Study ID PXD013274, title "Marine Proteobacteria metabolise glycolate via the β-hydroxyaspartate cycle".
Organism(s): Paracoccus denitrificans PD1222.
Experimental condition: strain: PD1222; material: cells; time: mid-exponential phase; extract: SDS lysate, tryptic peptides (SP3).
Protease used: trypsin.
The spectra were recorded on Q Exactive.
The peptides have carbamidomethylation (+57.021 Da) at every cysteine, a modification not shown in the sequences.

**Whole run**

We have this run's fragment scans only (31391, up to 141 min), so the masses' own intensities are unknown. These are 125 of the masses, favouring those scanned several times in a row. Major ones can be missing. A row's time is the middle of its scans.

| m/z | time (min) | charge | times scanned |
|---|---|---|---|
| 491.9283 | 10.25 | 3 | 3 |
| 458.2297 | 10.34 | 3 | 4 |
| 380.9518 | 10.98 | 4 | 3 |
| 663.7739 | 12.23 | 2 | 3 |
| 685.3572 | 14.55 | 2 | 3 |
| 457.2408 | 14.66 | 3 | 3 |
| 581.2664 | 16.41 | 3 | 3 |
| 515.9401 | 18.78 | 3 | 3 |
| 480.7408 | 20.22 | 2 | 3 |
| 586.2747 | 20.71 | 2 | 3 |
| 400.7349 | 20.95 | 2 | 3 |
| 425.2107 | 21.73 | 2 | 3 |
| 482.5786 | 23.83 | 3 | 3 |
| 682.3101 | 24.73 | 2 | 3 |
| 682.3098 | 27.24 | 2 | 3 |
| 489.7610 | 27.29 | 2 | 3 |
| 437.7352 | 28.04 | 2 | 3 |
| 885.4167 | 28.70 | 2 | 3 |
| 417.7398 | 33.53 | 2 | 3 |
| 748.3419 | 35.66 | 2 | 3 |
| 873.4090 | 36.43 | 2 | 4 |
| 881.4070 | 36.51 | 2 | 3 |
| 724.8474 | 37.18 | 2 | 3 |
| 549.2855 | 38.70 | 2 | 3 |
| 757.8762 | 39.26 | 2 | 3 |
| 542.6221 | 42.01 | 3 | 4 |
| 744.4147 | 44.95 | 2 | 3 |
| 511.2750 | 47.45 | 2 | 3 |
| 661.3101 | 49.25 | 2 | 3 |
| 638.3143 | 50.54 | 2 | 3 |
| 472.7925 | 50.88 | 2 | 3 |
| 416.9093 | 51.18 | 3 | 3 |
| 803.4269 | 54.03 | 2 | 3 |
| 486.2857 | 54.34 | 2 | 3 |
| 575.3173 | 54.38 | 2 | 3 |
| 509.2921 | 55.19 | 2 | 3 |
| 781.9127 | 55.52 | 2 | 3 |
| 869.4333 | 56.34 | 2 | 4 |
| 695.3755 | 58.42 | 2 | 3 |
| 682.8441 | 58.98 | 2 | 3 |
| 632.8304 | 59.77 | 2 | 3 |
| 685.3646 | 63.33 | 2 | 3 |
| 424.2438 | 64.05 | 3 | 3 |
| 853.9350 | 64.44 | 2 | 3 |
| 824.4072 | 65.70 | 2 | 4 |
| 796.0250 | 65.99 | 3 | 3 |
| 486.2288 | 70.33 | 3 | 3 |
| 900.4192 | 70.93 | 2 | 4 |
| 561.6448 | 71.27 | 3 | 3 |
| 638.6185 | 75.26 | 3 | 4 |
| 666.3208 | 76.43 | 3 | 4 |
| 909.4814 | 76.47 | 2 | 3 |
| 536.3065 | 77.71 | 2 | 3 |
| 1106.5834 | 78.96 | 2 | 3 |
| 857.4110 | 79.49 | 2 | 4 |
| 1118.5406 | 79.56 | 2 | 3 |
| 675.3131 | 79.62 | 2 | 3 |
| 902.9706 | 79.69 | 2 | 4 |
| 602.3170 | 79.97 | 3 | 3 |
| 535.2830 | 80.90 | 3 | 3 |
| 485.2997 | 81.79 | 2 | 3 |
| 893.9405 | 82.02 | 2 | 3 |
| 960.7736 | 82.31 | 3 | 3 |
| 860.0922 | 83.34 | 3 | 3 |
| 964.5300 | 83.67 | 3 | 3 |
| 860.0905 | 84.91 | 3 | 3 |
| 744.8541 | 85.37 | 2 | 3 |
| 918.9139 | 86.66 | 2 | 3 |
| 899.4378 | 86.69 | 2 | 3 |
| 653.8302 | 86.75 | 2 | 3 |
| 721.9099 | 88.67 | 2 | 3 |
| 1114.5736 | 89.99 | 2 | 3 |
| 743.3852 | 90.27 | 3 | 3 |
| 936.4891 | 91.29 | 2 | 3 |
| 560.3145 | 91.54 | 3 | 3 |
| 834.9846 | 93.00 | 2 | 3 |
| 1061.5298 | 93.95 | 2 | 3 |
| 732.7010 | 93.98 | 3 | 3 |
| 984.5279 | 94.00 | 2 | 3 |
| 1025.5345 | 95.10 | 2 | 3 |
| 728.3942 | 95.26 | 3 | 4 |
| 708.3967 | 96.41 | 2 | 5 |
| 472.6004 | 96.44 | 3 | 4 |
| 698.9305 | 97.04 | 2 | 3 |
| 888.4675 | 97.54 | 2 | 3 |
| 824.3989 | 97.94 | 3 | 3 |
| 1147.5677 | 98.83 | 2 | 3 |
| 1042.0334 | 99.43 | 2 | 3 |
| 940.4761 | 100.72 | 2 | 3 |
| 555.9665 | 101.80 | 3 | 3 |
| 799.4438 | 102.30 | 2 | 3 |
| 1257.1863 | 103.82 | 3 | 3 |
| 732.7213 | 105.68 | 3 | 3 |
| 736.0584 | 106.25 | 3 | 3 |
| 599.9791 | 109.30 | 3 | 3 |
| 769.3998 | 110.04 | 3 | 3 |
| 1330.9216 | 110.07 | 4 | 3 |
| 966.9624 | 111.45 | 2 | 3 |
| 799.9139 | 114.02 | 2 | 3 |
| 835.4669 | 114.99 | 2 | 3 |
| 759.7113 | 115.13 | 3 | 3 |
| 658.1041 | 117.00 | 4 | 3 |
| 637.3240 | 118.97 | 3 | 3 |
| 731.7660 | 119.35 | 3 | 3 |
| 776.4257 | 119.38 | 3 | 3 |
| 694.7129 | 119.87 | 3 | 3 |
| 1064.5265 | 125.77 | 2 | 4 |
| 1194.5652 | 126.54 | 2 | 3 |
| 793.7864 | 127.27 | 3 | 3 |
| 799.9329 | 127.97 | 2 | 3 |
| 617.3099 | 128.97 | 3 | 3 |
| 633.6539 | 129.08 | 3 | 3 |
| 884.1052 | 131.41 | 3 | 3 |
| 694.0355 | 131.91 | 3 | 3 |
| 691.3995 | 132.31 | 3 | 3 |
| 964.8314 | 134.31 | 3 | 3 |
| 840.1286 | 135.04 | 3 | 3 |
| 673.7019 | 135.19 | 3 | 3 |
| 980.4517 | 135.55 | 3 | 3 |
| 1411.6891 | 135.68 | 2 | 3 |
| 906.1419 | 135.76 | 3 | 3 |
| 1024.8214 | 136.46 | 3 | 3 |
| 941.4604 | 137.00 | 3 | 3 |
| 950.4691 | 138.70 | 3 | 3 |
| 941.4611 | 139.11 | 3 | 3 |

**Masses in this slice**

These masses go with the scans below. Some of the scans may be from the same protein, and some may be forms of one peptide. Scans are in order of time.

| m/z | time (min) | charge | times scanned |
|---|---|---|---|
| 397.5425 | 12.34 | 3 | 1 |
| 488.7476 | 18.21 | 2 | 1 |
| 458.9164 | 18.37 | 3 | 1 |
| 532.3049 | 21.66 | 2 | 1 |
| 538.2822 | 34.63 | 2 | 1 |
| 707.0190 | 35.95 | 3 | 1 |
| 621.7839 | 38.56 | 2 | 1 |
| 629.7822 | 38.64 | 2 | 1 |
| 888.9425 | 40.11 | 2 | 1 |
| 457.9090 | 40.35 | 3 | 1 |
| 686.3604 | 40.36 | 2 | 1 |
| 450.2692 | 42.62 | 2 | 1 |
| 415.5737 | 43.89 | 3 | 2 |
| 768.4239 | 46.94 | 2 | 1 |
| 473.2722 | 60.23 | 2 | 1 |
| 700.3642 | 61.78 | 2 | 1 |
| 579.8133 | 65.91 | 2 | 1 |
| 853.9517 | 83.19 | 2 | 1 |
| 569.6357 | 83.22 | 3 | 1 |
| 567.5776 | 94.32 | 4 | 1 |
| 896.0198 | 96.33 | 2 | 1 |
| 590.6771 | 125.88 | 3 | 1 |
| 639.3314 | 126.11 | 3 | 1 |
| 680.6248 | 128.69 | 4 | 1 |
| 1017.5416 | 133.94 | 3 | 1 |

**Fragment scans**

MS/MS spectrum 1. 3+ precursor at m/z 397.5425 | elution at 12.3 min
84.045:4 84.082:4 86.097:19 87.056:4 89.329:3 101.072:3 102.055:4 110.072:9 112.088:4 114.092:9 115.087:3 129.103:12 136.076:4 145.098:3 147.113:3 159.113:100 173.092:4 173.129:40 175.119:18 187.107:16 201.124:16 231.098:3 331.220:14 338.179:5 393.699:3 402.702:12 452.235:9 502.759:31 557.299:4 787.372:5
Proposed peptides:
* SVTVETGADRR: 99%
Annotated peaks: y1 (175.119), y2 (331.220), y6^2 (338.179), y7^2 (402.702), y8^2 (452.235), y9^2 (502.759), b2 (187.107), y7-NH3 (787.372), y7-H2O^2 (393.699), a2 (159.113), int(VT-CO) (173.129), int(VT) (201.124), int(ET) (231.098), imm(E-H2O) (84.045), imm(E) (102.055), imm(R-NH3) (112.088)

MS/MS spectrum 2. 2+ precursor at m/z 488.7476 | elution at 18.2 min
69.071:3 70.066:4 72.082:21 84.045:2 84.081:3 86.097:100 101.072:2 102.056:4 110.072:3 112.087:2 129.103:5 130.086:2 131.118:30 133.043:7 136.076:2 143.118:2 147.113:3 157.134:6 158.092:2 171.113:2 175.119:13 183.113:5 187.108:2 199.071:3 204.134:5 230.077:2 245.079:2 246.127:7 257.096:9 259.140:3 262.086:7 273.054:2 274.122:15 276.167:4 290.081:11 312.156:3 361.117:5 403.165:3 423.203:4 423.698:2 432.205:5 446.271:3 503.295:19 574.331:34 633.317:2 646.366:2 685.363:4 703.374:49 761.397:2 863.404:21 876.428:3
Proposed peptides:
* ICEAGGITR: 99%
Annotated peaks: y1 (175.119), y2 (276.167), y4 (446.271), y5 (503.295), y6 (574.331), y7 (703.374), y8 (863.404), y8^2 (432.205), b2 (274.122), b3 (403.165), y1-NH3 (158.092), y2-NH3 (259.140), y7-H2O (685.363), y8-H2O^2 (423.203), a2 (246.127), int(GI-CO) (143.118), int(GI) (171.113), int(CE-CO) (262.086), int(CE) (290.081), int(CEA) (361.117), imm(E-H2O) (84.045), imm(L/I) (86.097), imm(E) (102.056), imm(R-NH3) (112.087), imm(C(cam)) (133.043)

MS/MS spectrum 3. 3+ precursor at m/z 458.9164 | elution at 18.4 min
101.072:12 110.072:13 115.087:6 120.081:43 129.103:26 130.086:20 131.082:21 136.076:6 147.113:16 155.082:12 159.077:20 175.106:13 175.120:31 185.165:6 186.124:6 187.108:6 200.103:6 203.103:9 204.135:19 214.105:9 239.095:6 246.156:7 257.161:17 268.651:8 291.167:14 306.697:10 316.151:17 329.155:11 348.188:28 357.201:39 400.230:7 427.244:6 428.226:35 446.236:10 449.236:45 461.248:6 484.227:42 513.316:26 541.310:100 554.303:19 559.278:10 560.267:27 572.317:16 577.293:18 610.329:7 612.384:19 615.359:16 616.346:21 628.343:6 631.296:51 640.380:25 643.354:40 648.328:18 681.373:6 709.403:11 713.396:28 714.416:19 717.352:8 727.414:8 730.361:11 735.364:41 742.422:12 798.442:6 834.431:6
Proposed peptides:
* GRDVLVSAQTGSGK: 99%
Annotated peaks: y1 (147.113), y2 (204.135), y3 (291.167), y4 (348.188), y5 (449.236), y6 (577.293), y7 (648.328), y8 (735.364), y9 (834.431), b3 (329.155), b4 (428.226), b5 (541.310), b6 (640.380), b7 (727.414), b8 (798.442), y1-H2O (129.103), y1-NH3 (130.086), y2-H2O (186.124), y2-NH3 (187.108), y6-NH3 (560.267), y8-H2O (717.352), b7-H2O (709.403), a4 (400.230), a5 (513.316), a6 (612.384), int(SA-CO) (131.082), int(SA) (159.077), int(AQ) (200.103), imm(Q) (101.072)

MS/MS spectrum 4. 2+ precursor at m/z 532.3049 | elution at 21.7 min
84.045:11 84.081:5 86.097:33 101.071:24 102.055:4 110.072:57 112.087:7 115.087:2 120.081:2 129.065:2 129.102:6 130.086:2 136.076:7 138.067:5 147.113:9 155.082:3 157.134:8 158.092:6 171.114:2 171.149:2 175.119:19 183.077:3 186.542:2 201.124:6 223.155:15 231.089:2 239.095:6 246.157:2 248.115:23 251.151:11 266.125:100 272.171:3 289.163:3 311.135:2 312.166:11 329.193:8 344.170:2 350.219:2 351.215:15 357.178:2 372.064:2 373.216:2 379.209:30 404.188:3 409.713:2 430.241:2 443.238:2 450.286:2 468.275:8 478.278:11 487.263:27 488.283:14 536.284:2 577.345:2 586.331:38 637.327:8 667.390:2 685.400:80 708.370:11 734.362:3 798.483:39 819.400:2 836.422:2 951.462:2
Proposed peptides:
* GAHIVVGTPGR: 99%
Annotated peaks: y1 (175.119), y3 (329.193), y4 (430.241), y5 (487.263), y6 (586.331), y7 (685.400), y8 (798.483), y9^2 (468.275), b2 (129.065), b3 (266.125), b4 (379.209), b5 (478.278), b6 (577.345), y1-NH3 (158.092), y3-NH3 (312.166), y7-H2O (667.390), b3-H2O (248.115), a2 (101.071), a4 (351.215), a5 (450.286), int(PG) (155.082), int(HI-CO) (223.155), int(HI) (251.151), int(HIV) (350.219), imm(L/I) (86.097), imm(H) (110.072), imm(R-NH3) (112.087)
Looks chimeric with: LDQATYTPR/2 at m/z 532.78, with y2 (272.171), b3 (357.178), y4 (536.284), y5 (637.327), y6 (708.370), y7 (836.422)

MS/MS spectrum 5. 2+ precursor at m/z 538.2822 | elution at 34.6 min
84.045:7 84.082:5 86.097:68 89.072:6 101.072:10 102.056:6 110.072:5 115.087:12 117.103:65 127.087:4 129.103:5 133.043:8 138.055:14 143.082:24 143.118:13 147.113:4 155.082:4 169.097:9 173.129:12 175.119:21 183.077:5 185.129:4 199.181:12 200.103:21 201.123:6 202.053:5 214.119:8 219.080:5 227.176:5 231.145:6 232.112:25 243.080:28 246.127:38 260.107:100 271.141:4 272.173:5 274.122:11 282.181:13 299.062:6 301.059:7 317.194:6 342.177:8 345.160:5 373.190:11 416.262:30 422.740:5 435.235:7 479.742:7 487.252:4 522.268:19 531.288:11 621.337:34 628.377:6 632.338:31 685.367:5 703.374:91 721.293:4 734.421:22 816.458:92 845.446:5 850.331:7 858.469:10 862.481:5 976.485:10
Proposed peptides:
* VCIATDVAAR: 99%
Annotated peaks: y1 (175.119), y3 (317.194), y4 (416.262), y5 (531.288), y6 (632.338), y7 (703.374), y8 (816.458), y9 (976.485), b2 (260.107), b3 (373.190), y7-H2O (685.367), y9-H2O^2 (479.742), a2 (232.112), int(AA-CO) (115.087), int(AA) (143.082), int(IA) (185.129), int(CI-CO) (246.127), int(CI) (274.122), int(CIA) (345.160), imm(L/I) (86.097), imm(C(cam)) (133.043)

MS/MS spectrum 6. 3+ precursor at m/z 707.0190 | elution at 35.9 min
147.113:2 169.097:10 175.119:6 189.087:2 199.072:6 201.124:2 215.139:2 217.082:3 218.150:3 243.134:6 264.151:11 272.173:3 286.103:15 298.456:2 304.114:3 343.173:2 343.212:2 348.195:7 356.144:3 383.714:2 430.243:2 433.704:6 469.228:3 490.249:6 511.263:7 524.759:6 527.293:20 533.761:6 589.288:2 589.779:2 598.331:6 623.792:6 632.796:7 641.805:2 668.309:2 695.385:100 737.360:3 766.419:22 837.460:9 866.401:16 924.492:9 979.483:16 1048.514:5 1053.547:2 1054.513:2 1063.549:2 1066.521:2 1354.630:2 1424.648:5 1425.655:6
Proposed peptides:
* EGRPAPEELSESAAPAPSAPR: 99%
Annotated peaks: y1 (175.119), y2 (272.173), y3 (343.212), y4 (430.243), y5 (527.293), y5^2 (264.151), y6 (598.331), y7 (695.385), y7^2 (348.195), y8 (766.419), y8^2 (383.714), y9 (837.460), y10 (924.492), y11 (1053.547), b3 (343.173), b5 (511.263), b7 (737.360), b8 (866.401), b8^2 (433.704), b9 (979.483), b9^2 (490.249), b10 (1066.521), b10^2 (533.761), b12^2 (641.805), b14 (1424.648), b10-H2O (1048.514), b10-H2O^2 (524.759), b11-NH3^2 (589.779), b12-H2O^2 (632.796), b13-H2O^2 (668.309), int(PA) (169.097), int(SE-CO) (189.087), int(SE-H2O) (199.072), int(LS) (201.124), int(EL-CO) (215.139), int(SE) (217.082), int(EL) (243.134), int(SES-H2O) (286.103), int(SES) (304.114), int(PEE) (356.144), int(PEEL) (469.228), b14 iso1 (1425.655)

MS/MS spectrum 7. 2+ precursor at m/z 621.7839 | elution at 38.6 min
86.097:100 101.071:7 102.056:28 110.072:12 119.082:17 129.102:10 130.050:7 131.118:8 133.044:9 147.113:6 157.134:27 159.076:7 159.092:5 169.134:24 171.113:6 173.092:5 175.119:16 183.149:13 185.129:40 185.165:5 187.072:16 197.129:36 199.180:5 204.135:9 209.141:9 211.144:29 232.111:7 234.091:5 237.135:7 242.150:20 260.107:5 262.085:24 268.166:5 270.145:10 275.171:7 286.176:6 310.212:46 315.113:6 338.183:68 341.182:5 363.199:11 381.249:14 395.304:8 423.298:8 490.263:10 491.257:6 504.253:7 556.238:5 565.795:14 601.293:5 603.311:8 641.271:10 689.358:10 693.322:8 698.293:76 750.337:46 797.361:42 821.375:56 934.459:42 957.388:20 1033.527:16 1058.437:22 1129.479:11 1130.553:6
Proposed peptides:
* IATCVGGMDYR: 99%
Annotated peaks: y1 (175.119), y2 (338.183), y5 (641.271), y6 (698.293), y7 (797.361), y8 (957.388), y9 (1058.437), y10 (1129.479), b2 (185.129), b3 (286.176), y10-H2O^2 (556.238), b3-H2O (268.166), a2 (157.134), imm(L/I) (86.097), imm(C(cam)) (133.044)

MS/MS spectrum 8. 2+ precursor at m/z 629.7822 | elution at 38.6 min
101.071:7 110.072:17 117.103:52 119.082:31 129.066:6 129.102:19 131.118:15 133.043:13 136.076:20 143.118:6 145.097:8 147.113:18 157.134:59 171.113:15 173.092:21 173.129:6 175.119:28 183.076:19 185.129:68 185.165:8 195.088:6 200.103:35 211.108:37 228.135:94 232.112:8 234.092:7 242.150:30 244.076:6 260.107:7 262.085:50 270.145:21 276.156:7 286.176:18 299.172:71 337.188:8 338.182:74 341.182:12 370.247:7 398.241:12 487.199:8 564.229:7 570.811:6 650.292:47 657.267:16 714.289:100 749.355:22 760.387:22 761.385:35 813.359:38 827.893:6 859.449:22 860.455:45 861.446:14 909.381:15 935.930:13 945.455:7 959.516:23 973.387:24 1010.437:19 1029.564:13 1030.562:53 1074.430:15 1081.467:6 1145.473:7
Compared with scan 7, this peptide measures about 16.00 Da heavier. Recurring here: that scan's b2, b3, y1 and y2. Moved by the same mass: that scan's y5 to 657.267, y6 to 714.289, y7 to 813.359, y8 to 973.387, y9 to 1074.430.
Proposed peptides:
* IATCVGGM[Oxidation]DYR: 99%
Annotated peaks: y1 (175.119), y2 (338.182), y5 (657.267), y6 (714.289), y7 (813.359), y8 (973.387), y8^2 (487.199), y9 (1074.430), y10 (1145.473), b2 (185.129), b3 (286.176), y6-CH4SO (650.292), y7-CH4SO (749.355), y9-CH4SO (1010.437), a2 (157.134), int(GGM[Oxidation]) (262.085), imm(C(cam)) (133.043), imm(Y) (136.076)
Looks chimeric with: VQAVVGELQGEK/2 at m/z 628.85, with y1 (147.113), b2 (228.135), y2 (276.156), b3 (299.172), b4 (398.241), y7 (760.387), y8 (859.449), y10 (1029.564)

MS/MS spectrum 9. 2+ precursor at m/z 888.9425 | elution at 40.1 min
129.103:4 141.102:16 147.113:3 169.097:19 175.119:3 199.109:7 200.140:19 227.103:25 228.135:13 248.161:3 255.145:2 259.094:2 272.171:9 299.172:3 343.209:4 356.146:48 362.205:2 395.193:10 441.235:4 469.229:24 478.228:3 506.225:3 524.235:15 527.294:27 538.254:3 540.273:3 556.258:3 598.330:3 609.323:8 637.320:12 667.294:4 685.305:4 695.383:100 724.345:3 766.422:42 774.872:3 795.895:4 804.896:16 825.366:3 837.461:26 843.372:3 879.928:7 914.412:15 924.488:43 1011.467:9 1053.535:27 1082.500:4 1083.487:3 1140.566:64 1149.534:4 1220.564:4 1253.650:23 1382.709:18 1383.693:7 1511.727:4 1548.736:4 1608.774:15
Relative to scan 6, this peptide measures about 342.16 Da lighter. Recurring here: scan 6's y3, y5, y6, y7, y8, y9, y10 and y11. Moved by the same mass: that scan's b5 to 169.097 (b2 here), b7 to 395.193 (b4 here), b8 to 524.235 (b5 here), b9 to 637.320 (b6 here), b10 to 724.345 (b7 here).
Proposed peptides:
* PAPEELSESAAPAPSAPR: 99%
Annotated peaks: y1 (175.119), y2 (272.171), y3 (343.209), y5 (527.294), y6 (598.330), y7 (695.383), y8 (766.422), y9 (837.461), y10 (924.488), y11 (1053.535), y12 (1140.566), y13 (1253.650), y15 (1511.727), y16 (1608.774), y16^2 (804.896), b2 (169.097), b4 (395.193), b5 (524.235), b6 (637.320), b7 (724.345), b10 (1011.467), b11 (1082.500), y2-NH3 (255.145), y16-H2O^2 (795.895), b5-H2O (506.225), a2 (141.102), a6 (609.323), precursor-H2O^2 (879.928), int(PE-CO) (199.109), int(PE) (227.103), int(EE) (259.094), int(PEE) (356.146), int(PEEL) (469.229), int(PEELS) (556.258), int(PEELSE) (685.305)

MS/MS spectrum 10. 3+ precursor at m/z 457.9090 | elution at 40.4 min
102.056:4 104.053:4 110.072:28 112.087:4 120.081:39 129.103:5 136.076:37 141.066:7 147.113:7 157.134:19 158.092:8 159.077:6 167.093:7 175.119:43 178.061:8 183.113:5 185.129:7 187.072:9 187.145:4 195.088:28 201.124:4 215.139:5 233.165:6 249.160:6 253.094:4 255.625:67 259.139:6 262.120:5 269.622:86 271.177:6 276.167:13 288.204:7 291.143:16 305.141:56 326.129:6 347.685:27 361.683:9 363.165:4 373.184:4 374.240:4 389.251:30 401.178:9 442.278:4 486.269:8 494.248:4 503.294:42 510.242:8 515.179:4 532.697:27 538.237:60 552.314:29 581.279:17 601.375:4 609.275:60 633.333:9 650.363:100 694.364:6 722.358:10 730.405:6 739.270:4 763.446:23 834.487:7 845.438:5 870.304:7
Proposed peptides:
* DREHAIFNTLR: 99%
Annotated peaks: y1 (175.119), y2 (288.204), y3 (389.251), y4 (503.294), y5 (650.363), y6 (763.446), y7 (834.487), b3 (401.178), b4 (538.237), b4^2 (269.622), b5 (609.275), b5^2 (305.141), b6 (722.358), b6^2 (361.683), y1-NH3 (158.092), y2-NH3 (271.177), y5-NH3 (633.333), a3 (373.184), a4 (510.242), a5 (581.279), a6 (694.364), int(AI-CO) (157.134), int(AI) (185.129), int(TL-CO) (187.145), int(TL) (215.139), int(FN) (262.120), int(FNT) (363.165), int(REHA) (494.248), imm(E) (102.056), imm(H) (110.072), imm(R-NH3) (112.087), imm(F) (120.081)

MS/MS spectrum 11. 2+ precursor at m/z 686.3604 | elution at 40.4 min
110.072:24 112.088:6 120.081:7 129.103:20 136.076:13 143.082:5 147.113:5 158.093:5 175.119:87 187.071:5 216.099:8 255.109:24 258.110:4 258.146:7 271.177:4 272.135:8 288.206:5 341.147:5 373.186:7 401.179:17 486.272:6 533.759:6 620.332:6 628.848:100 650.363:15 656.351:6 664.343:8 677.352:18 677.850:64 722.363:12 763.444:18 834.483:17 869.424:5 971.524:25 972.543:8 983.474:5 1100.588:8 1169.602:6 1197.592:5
The same neutral mass as scan 10, at another charge and at about the same time. Shared peaks include scan 10's b3, b6, y1, y2, y5, y6 and y7.
Proposed peptides:
* DREHAIFNTLR: 99%
Annotated peaks: y1 (175.119), y2 (288.206), y5 (650.363), y6 (763.444), y7 (834.483), y8 (971.524), y8^2 (486.272), y9 (1100.588), y10^2 (628.848), b2 (272.135), b3 (401.179), b6 (722.363), b7 (869.424), b8 (983.474), b10 (1197.592), y1-NH3 (158.093), y2-NH3 (271.177), y10-NH3^2 (620.332), b2-NH3 (255.109), b9-H2O^2 (533.759), a3 (373.186), a10 (1169.602), precursor-H2O^2 (677.352), precursor-NH3^2 (677.850), int(NT) (216.099), imm(H) (110.072), imm(R-NH3) (112.088), imm(F) (120.081)

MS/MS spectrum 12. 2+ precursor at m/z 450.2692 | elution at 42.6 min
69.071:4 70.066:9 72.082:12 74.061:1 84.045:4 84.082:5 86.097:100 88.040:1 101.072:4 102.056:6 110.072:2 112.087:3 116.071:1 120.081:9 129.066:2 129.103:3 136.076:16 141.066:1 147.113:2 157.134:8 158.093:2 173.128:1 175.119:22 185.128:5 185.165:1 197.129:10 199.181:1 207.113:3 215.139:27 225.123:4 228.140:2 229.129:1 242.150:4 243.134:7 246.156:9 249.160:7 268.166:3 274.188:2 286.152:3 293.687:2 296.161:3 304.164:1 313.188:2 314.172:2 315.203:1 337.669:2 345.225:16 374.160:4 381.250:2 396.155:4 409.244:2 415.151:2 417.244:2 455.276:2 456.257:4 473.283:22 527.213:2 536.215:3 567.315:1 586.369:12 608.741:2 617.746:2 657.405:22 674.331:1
Proposed peptides:
* ELALQVAR: 99%
Annotated peaks: y1 (175.119), y2 (246.156), y3 (345.225), y4 (473.283), y5 (586.369), y5^2 (293.687), y6 (657.405), b2 (243.134), b3 (314.172), y1-NH3 (158.093), y2-NH3 (229.129), y4-H2O (455.276), y4-NH3 (456.257), b2-H2O (225.123), b3-H2O (296.161), b4-H2O (409.244), a1 (102.056), a2 (215.139), int(LA-CO) (157.134), int(LA) (185.128), int(LQ) (242.150), int(ALQ) (313.188), imm(V) (72.082), imm(E-H2O) (84.045), imm(L/I) (86.097), imm(Q) (101.072), imm(R-NH3) (112.087)

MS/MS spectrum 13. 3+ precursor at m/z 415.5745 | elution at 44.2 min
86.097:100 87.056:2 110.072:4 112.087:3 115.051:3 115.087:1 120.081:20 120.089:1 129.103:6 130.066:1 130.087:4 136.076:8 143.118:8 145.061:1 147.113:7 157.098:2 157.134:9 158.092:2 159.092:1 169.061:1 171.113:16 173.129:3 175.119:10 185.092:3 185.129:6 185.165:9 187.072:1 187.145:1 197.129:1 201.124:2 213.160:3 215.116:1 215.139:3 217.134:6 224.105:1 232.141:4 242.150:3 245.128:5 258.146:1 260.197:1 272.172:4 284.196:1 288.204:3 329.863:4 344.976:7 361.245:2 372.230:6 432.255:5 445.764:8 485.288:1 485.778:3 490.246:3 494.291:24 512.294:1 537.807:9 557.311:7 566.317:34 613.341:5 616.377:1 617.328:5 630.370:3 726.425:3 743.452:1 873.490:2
Proposed peptides:
* IGSPFLTTRPR: 99%
Annotated peaks: y1 (175.119), y2 (272.172), y5 (630.370), y6 (743.452), y6^2 (372.230), y7^2 (445.764), y8^2 (494.291), y8^3 (329.863), y9^2 (537.807), y10^2 (566.317), b2 (171.113), b3 (258.146), y1-NH3 (158.092), y4-NH3 (512.294), y5-NH3 (613.341), y6-NH3 (726.425), y7-NH3 (873.490), y8-H2O^2 (485.288), y8-NH3^2 (485.778), y10-H2O^2 (557.311), a2 (143.118), int(GS) (145.061), int(SP-CO) (157.098), int(SP) (185.092), int(LT-CO) (187.145), int(LT-H2O) (197.129), int(LT) (215.139), int(PF-CO) (217.134), int(PF) (245.128), imm(L/I) (86.097), imm(R-NH3) (112.087), imm(F) (120.081)

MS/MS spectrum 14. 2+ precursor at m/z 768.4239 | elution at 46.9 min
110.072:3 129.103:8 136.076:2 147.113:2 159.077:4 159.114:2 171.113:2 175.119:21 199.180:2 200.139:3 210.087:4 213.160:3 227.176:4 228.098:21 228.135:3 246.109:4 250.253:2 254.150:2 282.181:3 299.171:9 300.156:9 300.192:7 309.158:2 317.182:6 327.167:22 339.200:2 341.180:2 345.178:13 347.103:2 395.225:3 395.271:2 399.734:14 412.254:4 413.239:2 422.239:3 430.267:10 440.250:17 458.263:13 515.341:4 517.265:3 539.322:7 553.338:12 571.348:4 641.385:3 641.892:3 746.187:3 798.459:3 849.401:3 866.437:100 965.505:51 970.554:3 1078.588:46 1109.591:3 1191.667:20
Proposed peptides:
* GTSVLIVPSSEYKR: 99%
Annotated peaks: y1 (175.119), y7 (866.437), y8 (965.505), y9 (1078.588), y10 (1191.667), b2 (159.077), b3 (246.109), b4 (345.178), b5 (458.263), b6 (571.348), y7-NH3 (849.401), b3-H2O (228.098), b4-H2O (327.167), b5-H2O (440.250), b6-H2O (553.338), a4 (317.182), a5 (430.267), int(LI-CO) (199.180), int(VL) (213.160), int(LI) (227.176), int(SVL-H2O) (282.181), int(SVL) (300.192), imm(Y) (136.076)

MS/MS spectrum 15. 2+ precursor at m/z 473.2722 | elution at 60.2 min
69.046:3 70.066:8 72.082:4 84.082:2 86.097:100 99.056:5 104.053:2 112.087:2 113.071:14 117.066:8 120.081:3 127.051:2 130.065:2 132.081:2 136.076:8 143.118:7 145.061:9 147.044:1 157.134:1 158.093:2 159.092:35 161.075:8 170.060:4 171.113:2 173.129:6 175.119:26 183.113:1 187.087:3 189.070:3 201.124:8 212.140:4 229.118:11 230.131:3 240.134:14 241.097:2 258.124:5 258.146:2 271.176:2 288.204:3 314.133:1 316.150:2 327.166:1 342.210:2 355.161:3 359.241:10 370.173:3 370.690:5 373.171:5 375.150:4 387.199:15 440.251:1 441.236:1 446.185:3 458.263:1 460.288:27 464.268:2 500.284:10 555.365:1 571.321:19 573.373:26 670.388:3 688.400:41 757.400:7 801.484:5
Proposed peptides:
* GSLDLTALR: 99%
Annotated peaks: y1 (175.119), y2 (288.204), y3 (359.241), y4 (460.288), y5 (573.373), y6 (688.400), y7 (801.484), b2 (145.061), b3 (258.146), b4 (373.171), y1-NH3 (158.093), y2-NH3 (271.176), y3-NH3 (342.210), y5-H2O (555.365), y6-H2O (670.388), b2-H2O (127.051), b3-H2O (240.134), b4-H2O (355.161), a2 (117.066), precursor-H2O^2 (464.268), int(SL-CO) (173.129), int(SL-H2O) (183.113), int(SL) (201.124), int(LD) (229.118), int(SLD) (316.150), imm(L/I) (86.097), imm(R-NH3) (112.087)
Looks chimeric with: GMWAIPDR/2 at m/z 473.23, with b2 (189.070), b3 (375.150), y3 (387.199), b4 (446.185), y4 (500.284), y5 (571.321), y6 (757.400)

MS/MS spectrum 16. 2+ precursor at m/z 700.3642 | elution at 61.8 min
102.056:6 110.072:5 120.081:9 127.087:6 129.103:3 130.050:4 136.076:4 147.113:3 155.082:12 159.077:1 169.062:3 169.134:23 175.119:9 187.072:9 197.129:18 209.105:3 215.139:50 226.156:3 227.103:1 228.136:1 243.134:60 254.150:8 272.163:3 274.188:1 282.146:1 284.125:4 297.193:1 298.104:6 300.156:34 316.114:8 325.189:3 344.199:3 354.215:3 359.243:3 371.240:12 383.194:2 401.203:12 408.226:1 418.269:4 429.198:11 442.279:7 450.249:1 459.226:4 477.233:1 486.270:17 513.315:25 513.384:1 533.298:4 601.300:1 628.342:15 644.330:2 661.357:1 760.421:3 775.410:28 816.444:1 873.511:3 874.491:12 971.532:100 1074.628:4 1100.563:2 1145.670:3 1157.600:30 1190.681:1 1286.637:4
Proposed peptides:
* IEGEPVFDAAPVR: 99%
Annotated peaks: y1 (175.119), y2 (274.188), y3 (371.240), y4 (442.279), y5 (513.315), y6 (628.342), y7 (775.410), y9 (971.532), y9^2 (486.270), y11 (1157.600), y12 (1286.637), b2 (243.134), b3 (300.156), b4 (429.198), y3-NH3 (354.215), b3-H2O (282.146), a2 (215.139), a3 (272.163), a4 (401.203), int(EG-CO) (159.077), int(EG-H2O) (169.062), int(PV-CO) (169.134), int(EG) (187.072), int(PV) (197.129), int(EP) (227.103), int(GEP) (284.125), int(EGE-H2O) (298.104), int(EGE) (316.114), int(PVF) (344.199), int(GEPV) (383.194), int(PVFD) (459.226), int(PVFDAA) (601.300), imm(E) (102.056), imm(F) (120.081)

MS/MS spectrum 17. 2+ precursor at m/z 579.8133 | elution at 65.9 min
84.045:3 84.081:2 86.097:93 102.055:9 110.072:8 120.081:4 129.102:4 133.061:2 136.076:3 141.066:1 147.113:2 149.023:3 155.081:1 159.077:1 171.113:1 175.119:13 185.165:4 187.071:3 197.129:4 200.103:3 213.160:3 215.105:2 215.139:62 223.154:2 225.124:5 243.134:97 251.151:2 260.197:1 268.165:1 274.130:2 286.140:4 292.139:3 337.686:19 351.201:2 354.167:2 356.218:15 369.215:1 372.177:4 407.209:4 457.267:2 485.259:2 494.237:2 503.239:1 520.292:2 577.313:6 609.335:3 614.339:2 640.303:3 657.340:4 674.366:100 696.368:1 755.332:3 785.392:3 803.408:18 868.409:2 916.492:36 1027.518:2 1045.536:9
Proposed peptides:
* IELEPGLTMR: 99%
Annotated peaks: y1 (175.119), y3 (407.209), y4 (520.292), y5 (577.313), y6 (674.366), y6^2 (337.686), y7 (803.408), y8 (916.492), y9 (1045.536), b2 (243.134), b3 (356.218), b4 (485.259), y6-NH3 (657.340), y7-H2O (785.392), y9-H2O (1027.518), b2-H2O (225.124), a2 (215.139), a4 (457.267), int(PG) (155.081), int(GL) (171.113), int(PGL) (268.165), int(ELE-H2O) (354.167), int(PGLT) (369.215), int(ELE) (372.177), imm(E-H2O) (84.045), imm(L/I) (86.097), imm(E) (102.055)

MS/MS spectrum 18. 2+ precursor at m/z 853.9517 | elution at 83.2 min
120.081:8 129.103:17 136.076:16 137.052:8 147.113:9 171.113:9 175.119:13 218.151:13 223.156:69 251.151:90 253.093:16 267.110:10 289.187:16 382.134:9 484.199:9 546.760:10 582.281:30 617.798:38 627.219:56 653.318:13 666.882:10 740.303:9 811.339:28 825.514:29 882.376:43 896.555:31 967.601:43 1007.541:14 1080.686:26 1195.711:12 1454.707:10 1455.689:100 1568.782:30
Proposed peptides:
* MNEHDIAAPLAAALAAK: 99%
Annotated peaks: y1 (147.113), y2 (218.151), y3 (289.187), y9 (825.514), y10 (896.555), y11 (967.601), y12 (1080.686), y13 (1195.711), y14^2 (666.882), b5 (627.219), b6 (740.303), b7 (811.339), b8 (882.376), b10^2 (546.760), b11^2 (582.281), b12^2 (617.798), b13^2 (653.318), y1-H2O (129.103), int(HD) (253.093), int(EH) (267.110), int(EHD) (382.134)

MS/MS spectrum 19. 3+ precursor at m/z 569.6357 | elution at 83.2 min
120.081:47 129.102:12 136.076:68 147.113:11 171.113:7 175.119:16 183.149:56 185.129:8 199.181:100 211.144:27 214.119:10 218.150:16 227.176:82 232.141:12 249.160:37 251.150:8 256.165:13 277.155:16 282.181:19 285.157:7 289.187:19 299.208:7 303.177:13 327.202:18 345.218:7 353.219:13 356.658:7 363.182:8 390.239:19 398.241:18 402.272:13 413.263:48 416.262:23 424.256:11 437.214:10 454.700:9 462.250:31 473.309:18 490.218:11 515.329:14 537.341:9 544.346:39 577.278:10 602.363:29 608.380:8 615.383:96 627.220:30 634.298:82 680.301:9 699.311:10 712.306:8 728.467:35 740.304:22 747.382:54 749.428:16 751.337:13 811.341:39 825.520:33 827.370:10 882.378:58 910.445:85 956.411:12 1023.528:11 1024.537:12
The same neutral mass as scan 18, at another charge and at about the same time. The peaks in common include scan 18's b5, b6, b7, b8, y1, y2, y3 and y9.
Proposed peptides:
* MNEHDIAAPLAAALAAK: 99%
Annotated peaks: y1 (147.113), y2 (218.150), y3 (289.187), y4 (402.272), y5 (473.309), y6 (544.346), y7 (615.383), y8 (728.467), y9 (825.520), y9^2 (413.263), b5 (627.220), b6 (740.304), b7 (811.341), b8 (882.378), b9^2 (490.218), y1-H2O (129.102), a6 (712.306), int(AAA) (214.119), int(IAA) (256.165), int(APL) (282.181), int(LAAA) (327.202), int(IAAP) (353.219), int(PLAAA) (424.256), int(PLAAAL) (537.341)
Looks chimeric with: HLGEFDQEFSVLAGR/3 at m/z 568.95, with y1 (175.119), y2 (232.141), b2 (251.150), y3 (303.177), y4 (416.262), b4 (437.214), y5 (515.329), y6 (602.363), b6 (699.311), y7 (749.428), b7 (827.370), b8 (956.411)

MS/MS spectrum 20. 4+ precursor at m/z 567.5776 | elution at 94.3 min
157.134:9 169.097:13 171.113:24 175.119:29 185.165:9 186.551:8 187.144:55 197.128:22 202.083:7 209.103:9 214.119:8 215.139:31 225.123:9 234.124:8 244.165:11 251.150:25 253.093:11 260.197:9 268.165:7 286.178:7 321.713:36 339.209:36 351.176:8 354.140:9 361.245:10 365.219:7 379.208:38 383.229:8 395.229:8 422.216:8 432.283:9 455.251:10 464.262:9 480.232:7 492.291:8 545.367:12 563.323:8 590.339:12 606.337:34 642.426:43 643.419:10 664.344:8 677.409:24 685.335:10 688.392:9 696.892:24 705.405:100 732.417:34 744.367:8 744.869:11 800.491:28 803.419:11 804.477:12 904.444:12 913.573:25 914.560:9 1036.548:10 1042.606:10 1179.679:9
Proposed peptides:
* LQHLGGVVAAAAHELGTPLATIK: 98%
Annotated peaks: y2 (260.197), y3 (361.245), y4 (432.283), y5 (545.367), y6 (642.426), y6^2 (321.713), y8 (800.491), y9 (913.573), y10 (1042.606), y11 (1179.679), y11^2 (590.339), y14^2 (696.892), y15^2 (732.417), b3 (379.208), b4 (492.291), b6 (606.337), b7 (705.405), b8 (804.477), y14-NH3^2 (688.392), b2-NH3 (225.123), a7 (677.409), precursor-NH3^4 (563.323), int(LG) (171.113), int(TI-CO) (187.144), int(TI-H2O) (197.128), int(AH) (209.103), int(GGV) (214.119), int(TI) (215.139), int(HL) (251.150), int(LAT-H2O) (268.165), int(LAT) (286.178), int(AAAH) (351.176), int(TPLA) (383.229)

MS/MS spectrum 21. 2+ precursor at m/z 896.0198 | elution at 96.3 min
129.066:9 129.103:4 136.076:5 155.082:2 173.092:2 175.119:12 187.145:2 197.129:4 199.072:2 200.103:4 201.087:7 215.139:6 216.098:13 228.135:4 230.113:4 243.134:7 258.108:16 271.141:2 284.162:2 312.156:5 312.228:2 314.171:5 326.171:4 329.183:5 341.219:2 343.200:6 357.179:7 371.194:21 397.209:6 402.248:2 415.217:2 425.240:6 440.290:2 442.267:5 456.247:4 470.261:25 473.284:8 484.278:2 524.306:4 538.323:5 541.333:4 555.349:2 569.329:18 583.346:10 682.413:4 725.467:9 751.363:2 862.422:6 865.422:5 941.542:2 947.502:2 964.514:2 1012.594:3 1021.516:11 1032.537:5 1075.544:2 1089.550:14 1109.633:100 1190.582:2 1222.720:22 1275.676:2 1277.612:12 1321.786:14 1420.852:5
Proposed peptides:
* GAEIVVLPASEPLIVQR: 99%
Annotated peaks: y1 (175.119), y3 (402.248), y6 (725.467), y8 (941.542), y10 (1109.633), y11 (1222.720), y12 (1321.786), y13 (1420.852), b2 (129.066), b3 (258.108), b4 (371.194), b5 (470.261), b6 (569.329), b7 (682.413), a3 (230.113), a4 (343.200), a5 (442.267), a6 (541.333), int(AE-CO) (173.092), int(AE) (201.087), int(EI-CO) (215.139), int(VQ) (228.135), int(EI) (243.134), int(IVV) (312.228), int(AEI) (314.171), int(IVQ) (341.219)

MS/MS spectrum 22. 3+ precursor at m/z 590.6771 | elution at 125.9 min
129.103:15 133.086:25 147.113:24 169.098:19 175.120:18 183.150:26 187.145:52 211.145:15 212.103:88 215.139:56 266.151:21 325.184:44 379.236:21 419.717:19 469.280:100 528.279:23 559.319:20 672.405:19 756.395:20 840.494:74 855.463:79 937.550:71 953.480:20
Proposed peptides:
* TLLFSATVPPAIEALAR: 90%
Annotated peaks: y1 (175.120), y5 (559.319), y6 (672.405), y8 (840.494), y9 (937.550), y9^2 (469.280), b2 (215.139), a2 (187.145), int(PA) (169.098), int(PPA) (266.151), int(PPAI) (379.236)

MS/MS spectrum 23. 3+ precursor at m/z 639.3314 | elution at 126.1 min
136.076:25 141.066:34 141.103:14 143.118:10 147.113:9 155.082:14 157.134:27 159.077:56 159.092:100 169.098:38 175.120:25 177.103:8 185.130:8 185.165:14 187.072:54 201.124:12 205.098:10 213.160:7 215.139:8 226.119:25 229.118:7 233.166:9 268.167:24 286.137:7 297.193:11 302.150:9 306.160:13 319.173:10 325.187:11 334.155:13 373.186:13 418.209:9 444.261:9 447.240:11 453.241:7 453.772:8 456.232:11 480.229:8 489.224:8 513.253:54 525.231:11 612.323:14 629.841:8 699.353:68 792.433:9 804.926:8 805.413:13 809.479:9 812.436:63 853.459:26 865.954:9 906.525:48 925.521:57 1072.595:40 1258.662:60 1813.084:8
Proposed peptides:
* GEFGPAVWFLLSVGHSGR: 99%
Annotated peaks: y1 (175.120), y3 (319.173), y4 (456.232), y5 (513.253), y6 (612.323), y7 (699.353), y8 (812.436), y9 (925.521), y10 (1072.595), y11 (1258.662), y11^2 (629.841), b2 (187.072), y3-NH3 (302.150), a2 (159.077), int(PA-CO) (141.103), int(GP) (155.082), int(PA) (169.098), int(FG-CO) (177.103), int(LS) (201.124), int(FG) (205.098), int(GPA) (226.119), int(PAV) (268.167), int(WF-CO) (306.160), int(GPAV) (325.187), int(WF) (334.155), int(FGPA) (373.186), int(WFL) (447.240), imm(W) (159.092)

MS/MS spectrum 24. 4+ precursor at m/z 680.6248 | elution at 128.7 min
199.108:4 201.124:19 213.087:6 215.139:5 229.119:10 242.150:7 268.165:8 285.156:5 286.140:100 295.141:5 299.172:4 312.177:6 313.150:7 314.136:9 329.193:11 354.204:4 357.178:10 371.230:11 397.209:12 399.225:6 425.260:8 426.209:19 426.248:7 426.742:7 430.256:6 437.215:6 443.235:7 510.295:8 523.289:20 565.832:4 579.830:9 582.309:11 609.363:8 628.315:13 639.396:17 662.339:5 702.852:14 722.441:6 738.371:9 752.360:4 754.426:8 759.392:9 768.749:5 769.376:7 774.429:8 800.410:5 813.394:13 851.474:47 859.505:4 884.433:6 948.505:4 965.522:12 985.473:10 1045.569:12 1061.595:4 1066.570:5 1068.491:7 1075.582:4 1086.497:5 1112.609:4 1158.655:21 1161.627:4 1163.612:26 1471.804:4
Proposed peptides:
* GIDLPGLELVIHADLPTNPDTLLHR: 99%
Annotated peaks: y2 (312.177), y3 (425.260), y5 (639.396), y6 (754.426), y7 (851.474), y7^2 (426.248), y8 (965.522), y9 (1066.570), y10 (1163.612), y10^2 (582.309), y14^2 (800.410), y20^2 (1112.609), y21^3 (774.429), b3 (286.140), b4 (399.225), y8-NH3 (948.505), y19-NH3^2 (1075.582), a4 (371.230), int(PT) (199.108), int(ID-CO) (201.124), int(PD) (213.087), int(TL) (215.139), int(ID) (229.119), int(LPG) (268.165), int(PTN-H2O) (295.141), int(PTN) (313.150), int(PDT) (314.136), int(PGLE) (397.209), int(IHAD) (437.215), int(PGLEL) (510.295), int(PGLELV) (609.363)

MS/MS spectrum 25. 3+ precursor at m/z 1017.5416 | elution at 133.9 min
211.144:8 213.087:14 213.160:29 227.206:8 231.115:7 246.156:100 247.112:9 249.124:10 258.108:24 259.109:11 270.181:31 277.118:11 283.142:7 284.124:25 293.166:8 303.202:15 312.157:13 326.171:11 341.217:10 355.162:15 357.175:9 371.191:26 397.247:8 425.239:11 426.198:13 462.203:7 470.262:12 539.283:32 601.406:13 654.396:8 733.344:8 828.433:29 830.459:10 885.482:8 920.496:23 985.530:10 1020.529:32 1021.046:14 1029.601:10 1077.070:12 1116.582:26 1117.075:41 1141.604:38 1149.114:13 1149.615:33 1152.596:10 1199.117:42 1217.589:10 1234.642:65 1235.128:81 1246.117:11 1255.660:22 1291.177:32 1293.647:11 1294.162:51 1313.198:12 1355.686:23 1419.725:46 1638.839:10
Proposed peptides:
* LVGAELADELAEALPEREDLAEDVTLLR: 90%
Annotated peaks: y5 (601.406), y9 (1029.601), y14^2 (828.433), y16^2 (920.496), y18^2 (1020.529), y19^2 (1077.070), y20^2 (1141.604), y21^2 (1199.117), y22^2 (1234.642), y23^2 (1291.177), y24^2 (1355.686), y26^2 (1419.725), b2 (213.160), b3 (270.181), b4 (341.217), b5 (470.262), y11-H2O (1255.660), y14-NH3 (1638.839), int(GAE) (258.108), int(VGAE) (357.175), int(GAEL) (371.191)

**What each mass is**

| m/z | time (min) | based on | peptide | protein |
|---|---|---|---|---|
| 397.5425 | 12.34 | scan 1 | SVTVETGADRR | histidine kinase (A1B5R9) |
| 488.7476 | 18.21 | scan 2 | ICEAGGITR | DEAD/DEAH box helicase domain protein (A1BA86) |
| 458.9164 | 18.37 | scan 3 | GRDVLVSAQTGSGK | DEAD/DEAH box helicase domain protein (A1BA86) |
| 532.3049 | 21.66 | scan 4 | GAHIVVGTPGR | DEAD/DEAH box helicase domain protein (A1BA86) |
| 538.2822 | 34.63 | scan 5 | VCIATDVAAR | DEAD/DEAH box helicase domain protein (A1BA86) |
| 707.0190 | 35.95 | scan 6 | EGRPAPEELSESAAPAPSAPR | DEAD/DEAH box helicase domain protein (A1BA86) |
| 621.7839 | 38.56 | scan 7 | IATCVGGMDYR | DEAD/DEAH box helicase domain protein (A1BA86) |
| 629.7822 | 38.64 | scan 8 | IATCVGGM[Oxidation]DYR | DEAD/DEAH box helicase domain protein (A1BA86) |
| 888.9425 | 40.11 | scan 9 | PAPEELSESAAPAPSAPR | DEAD/DEAH box helicase domain protein (A1BA86) |
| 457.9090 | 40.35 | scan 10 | DREHAIFNTLR | DEAD/DEAH box helicase domain protein (A1BA86) |
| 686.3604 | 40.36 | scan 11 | DREHAIFNTLR | DEAD/DEAH box helicase domain protein (A1BA86) |
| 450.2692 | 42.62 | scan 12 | ELALQVAR | DEAD/DEAH box helicase domain protein (A1BA86) |
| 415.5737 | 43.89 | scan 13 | IGSPFLTTRPR | histidine kinase (A1B5R9) |
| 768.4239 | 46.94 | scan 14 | GTSVLIVPSSEYKR | DEAD/DEAH box helicase domain protein (A1BA86) |
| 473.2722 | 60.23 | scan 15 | GSLDLTALR | DEAD/DEAH box helicase domain protein (A1BA86) |
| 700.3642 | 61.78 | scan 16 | IEGEPVFDAAPVR | DEAD/DEAH box helicase domain protein (A1BA86) |
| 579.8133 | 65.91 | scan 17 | IELEPGLTMR | DEAD/DEAH box helicase domain protein (A1BA86) |
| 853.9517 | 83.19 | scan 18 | MNEHDIAAPLAAALAAK | DEAD/DEAH box helicase domain protein (A1BA86) |
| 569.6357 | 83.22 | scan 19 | MNEHDIAAPLAAALAAK | DEAD/DEAH box helicase domain protein (A1BA86) |
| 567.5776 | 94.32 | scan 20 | LQHLGGVVAAAAHELGTPLATIK | histidine kinase (A1B5R9) |
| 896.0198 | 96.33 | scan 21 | GAEIVVLPASEPLIVQR | histidine kinase (A1B5R9) |
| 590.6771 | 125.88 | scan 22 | TLLFSATVPPAIEALAR | DEAD/DEAH box helicase domain protein (A1BA86) |
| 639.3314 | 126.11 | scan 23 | GEFGPAVWFLLSVGHSGR | DEAD/DEAH box helicase domain protein (A1BA86) |
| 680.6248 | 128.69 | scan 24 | GIDLPGLELVIHADLPTNPDTLLHR | DEAD/DEAH box helicase domain protein (A1BA86) |
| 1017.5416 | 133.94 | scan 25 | LVGAELADELAEALPEREDLAEDVTLLR | histidine kinase (A1B5R9) |

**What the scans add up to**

- Scans 1, 13, 20, 21 and 25: 5 peptides of histidine kinase (Pden_2779, A1B5R9). These scans cover residues 225-275, 318-334, 356-366 and 387-397 of its 462 residues.
- Scans 2, 3, 4, 5, 6, 7, 8, 9, 10, 11, 12, 14, 15, 16, 17, 18, 19, 22, 23 and 24: 17 peptides of DEAD/DEAH box helicase domain protein (Pden_4366, A1BA86). These scans cover residues 11-27, 46-59, 93-100, 113-123, 132-142, 150-158, 190-206, 238-248, 305-339, 350-363, 433-453, 456-473, 483-491, 520-529 and 531-543 of its 687 residues.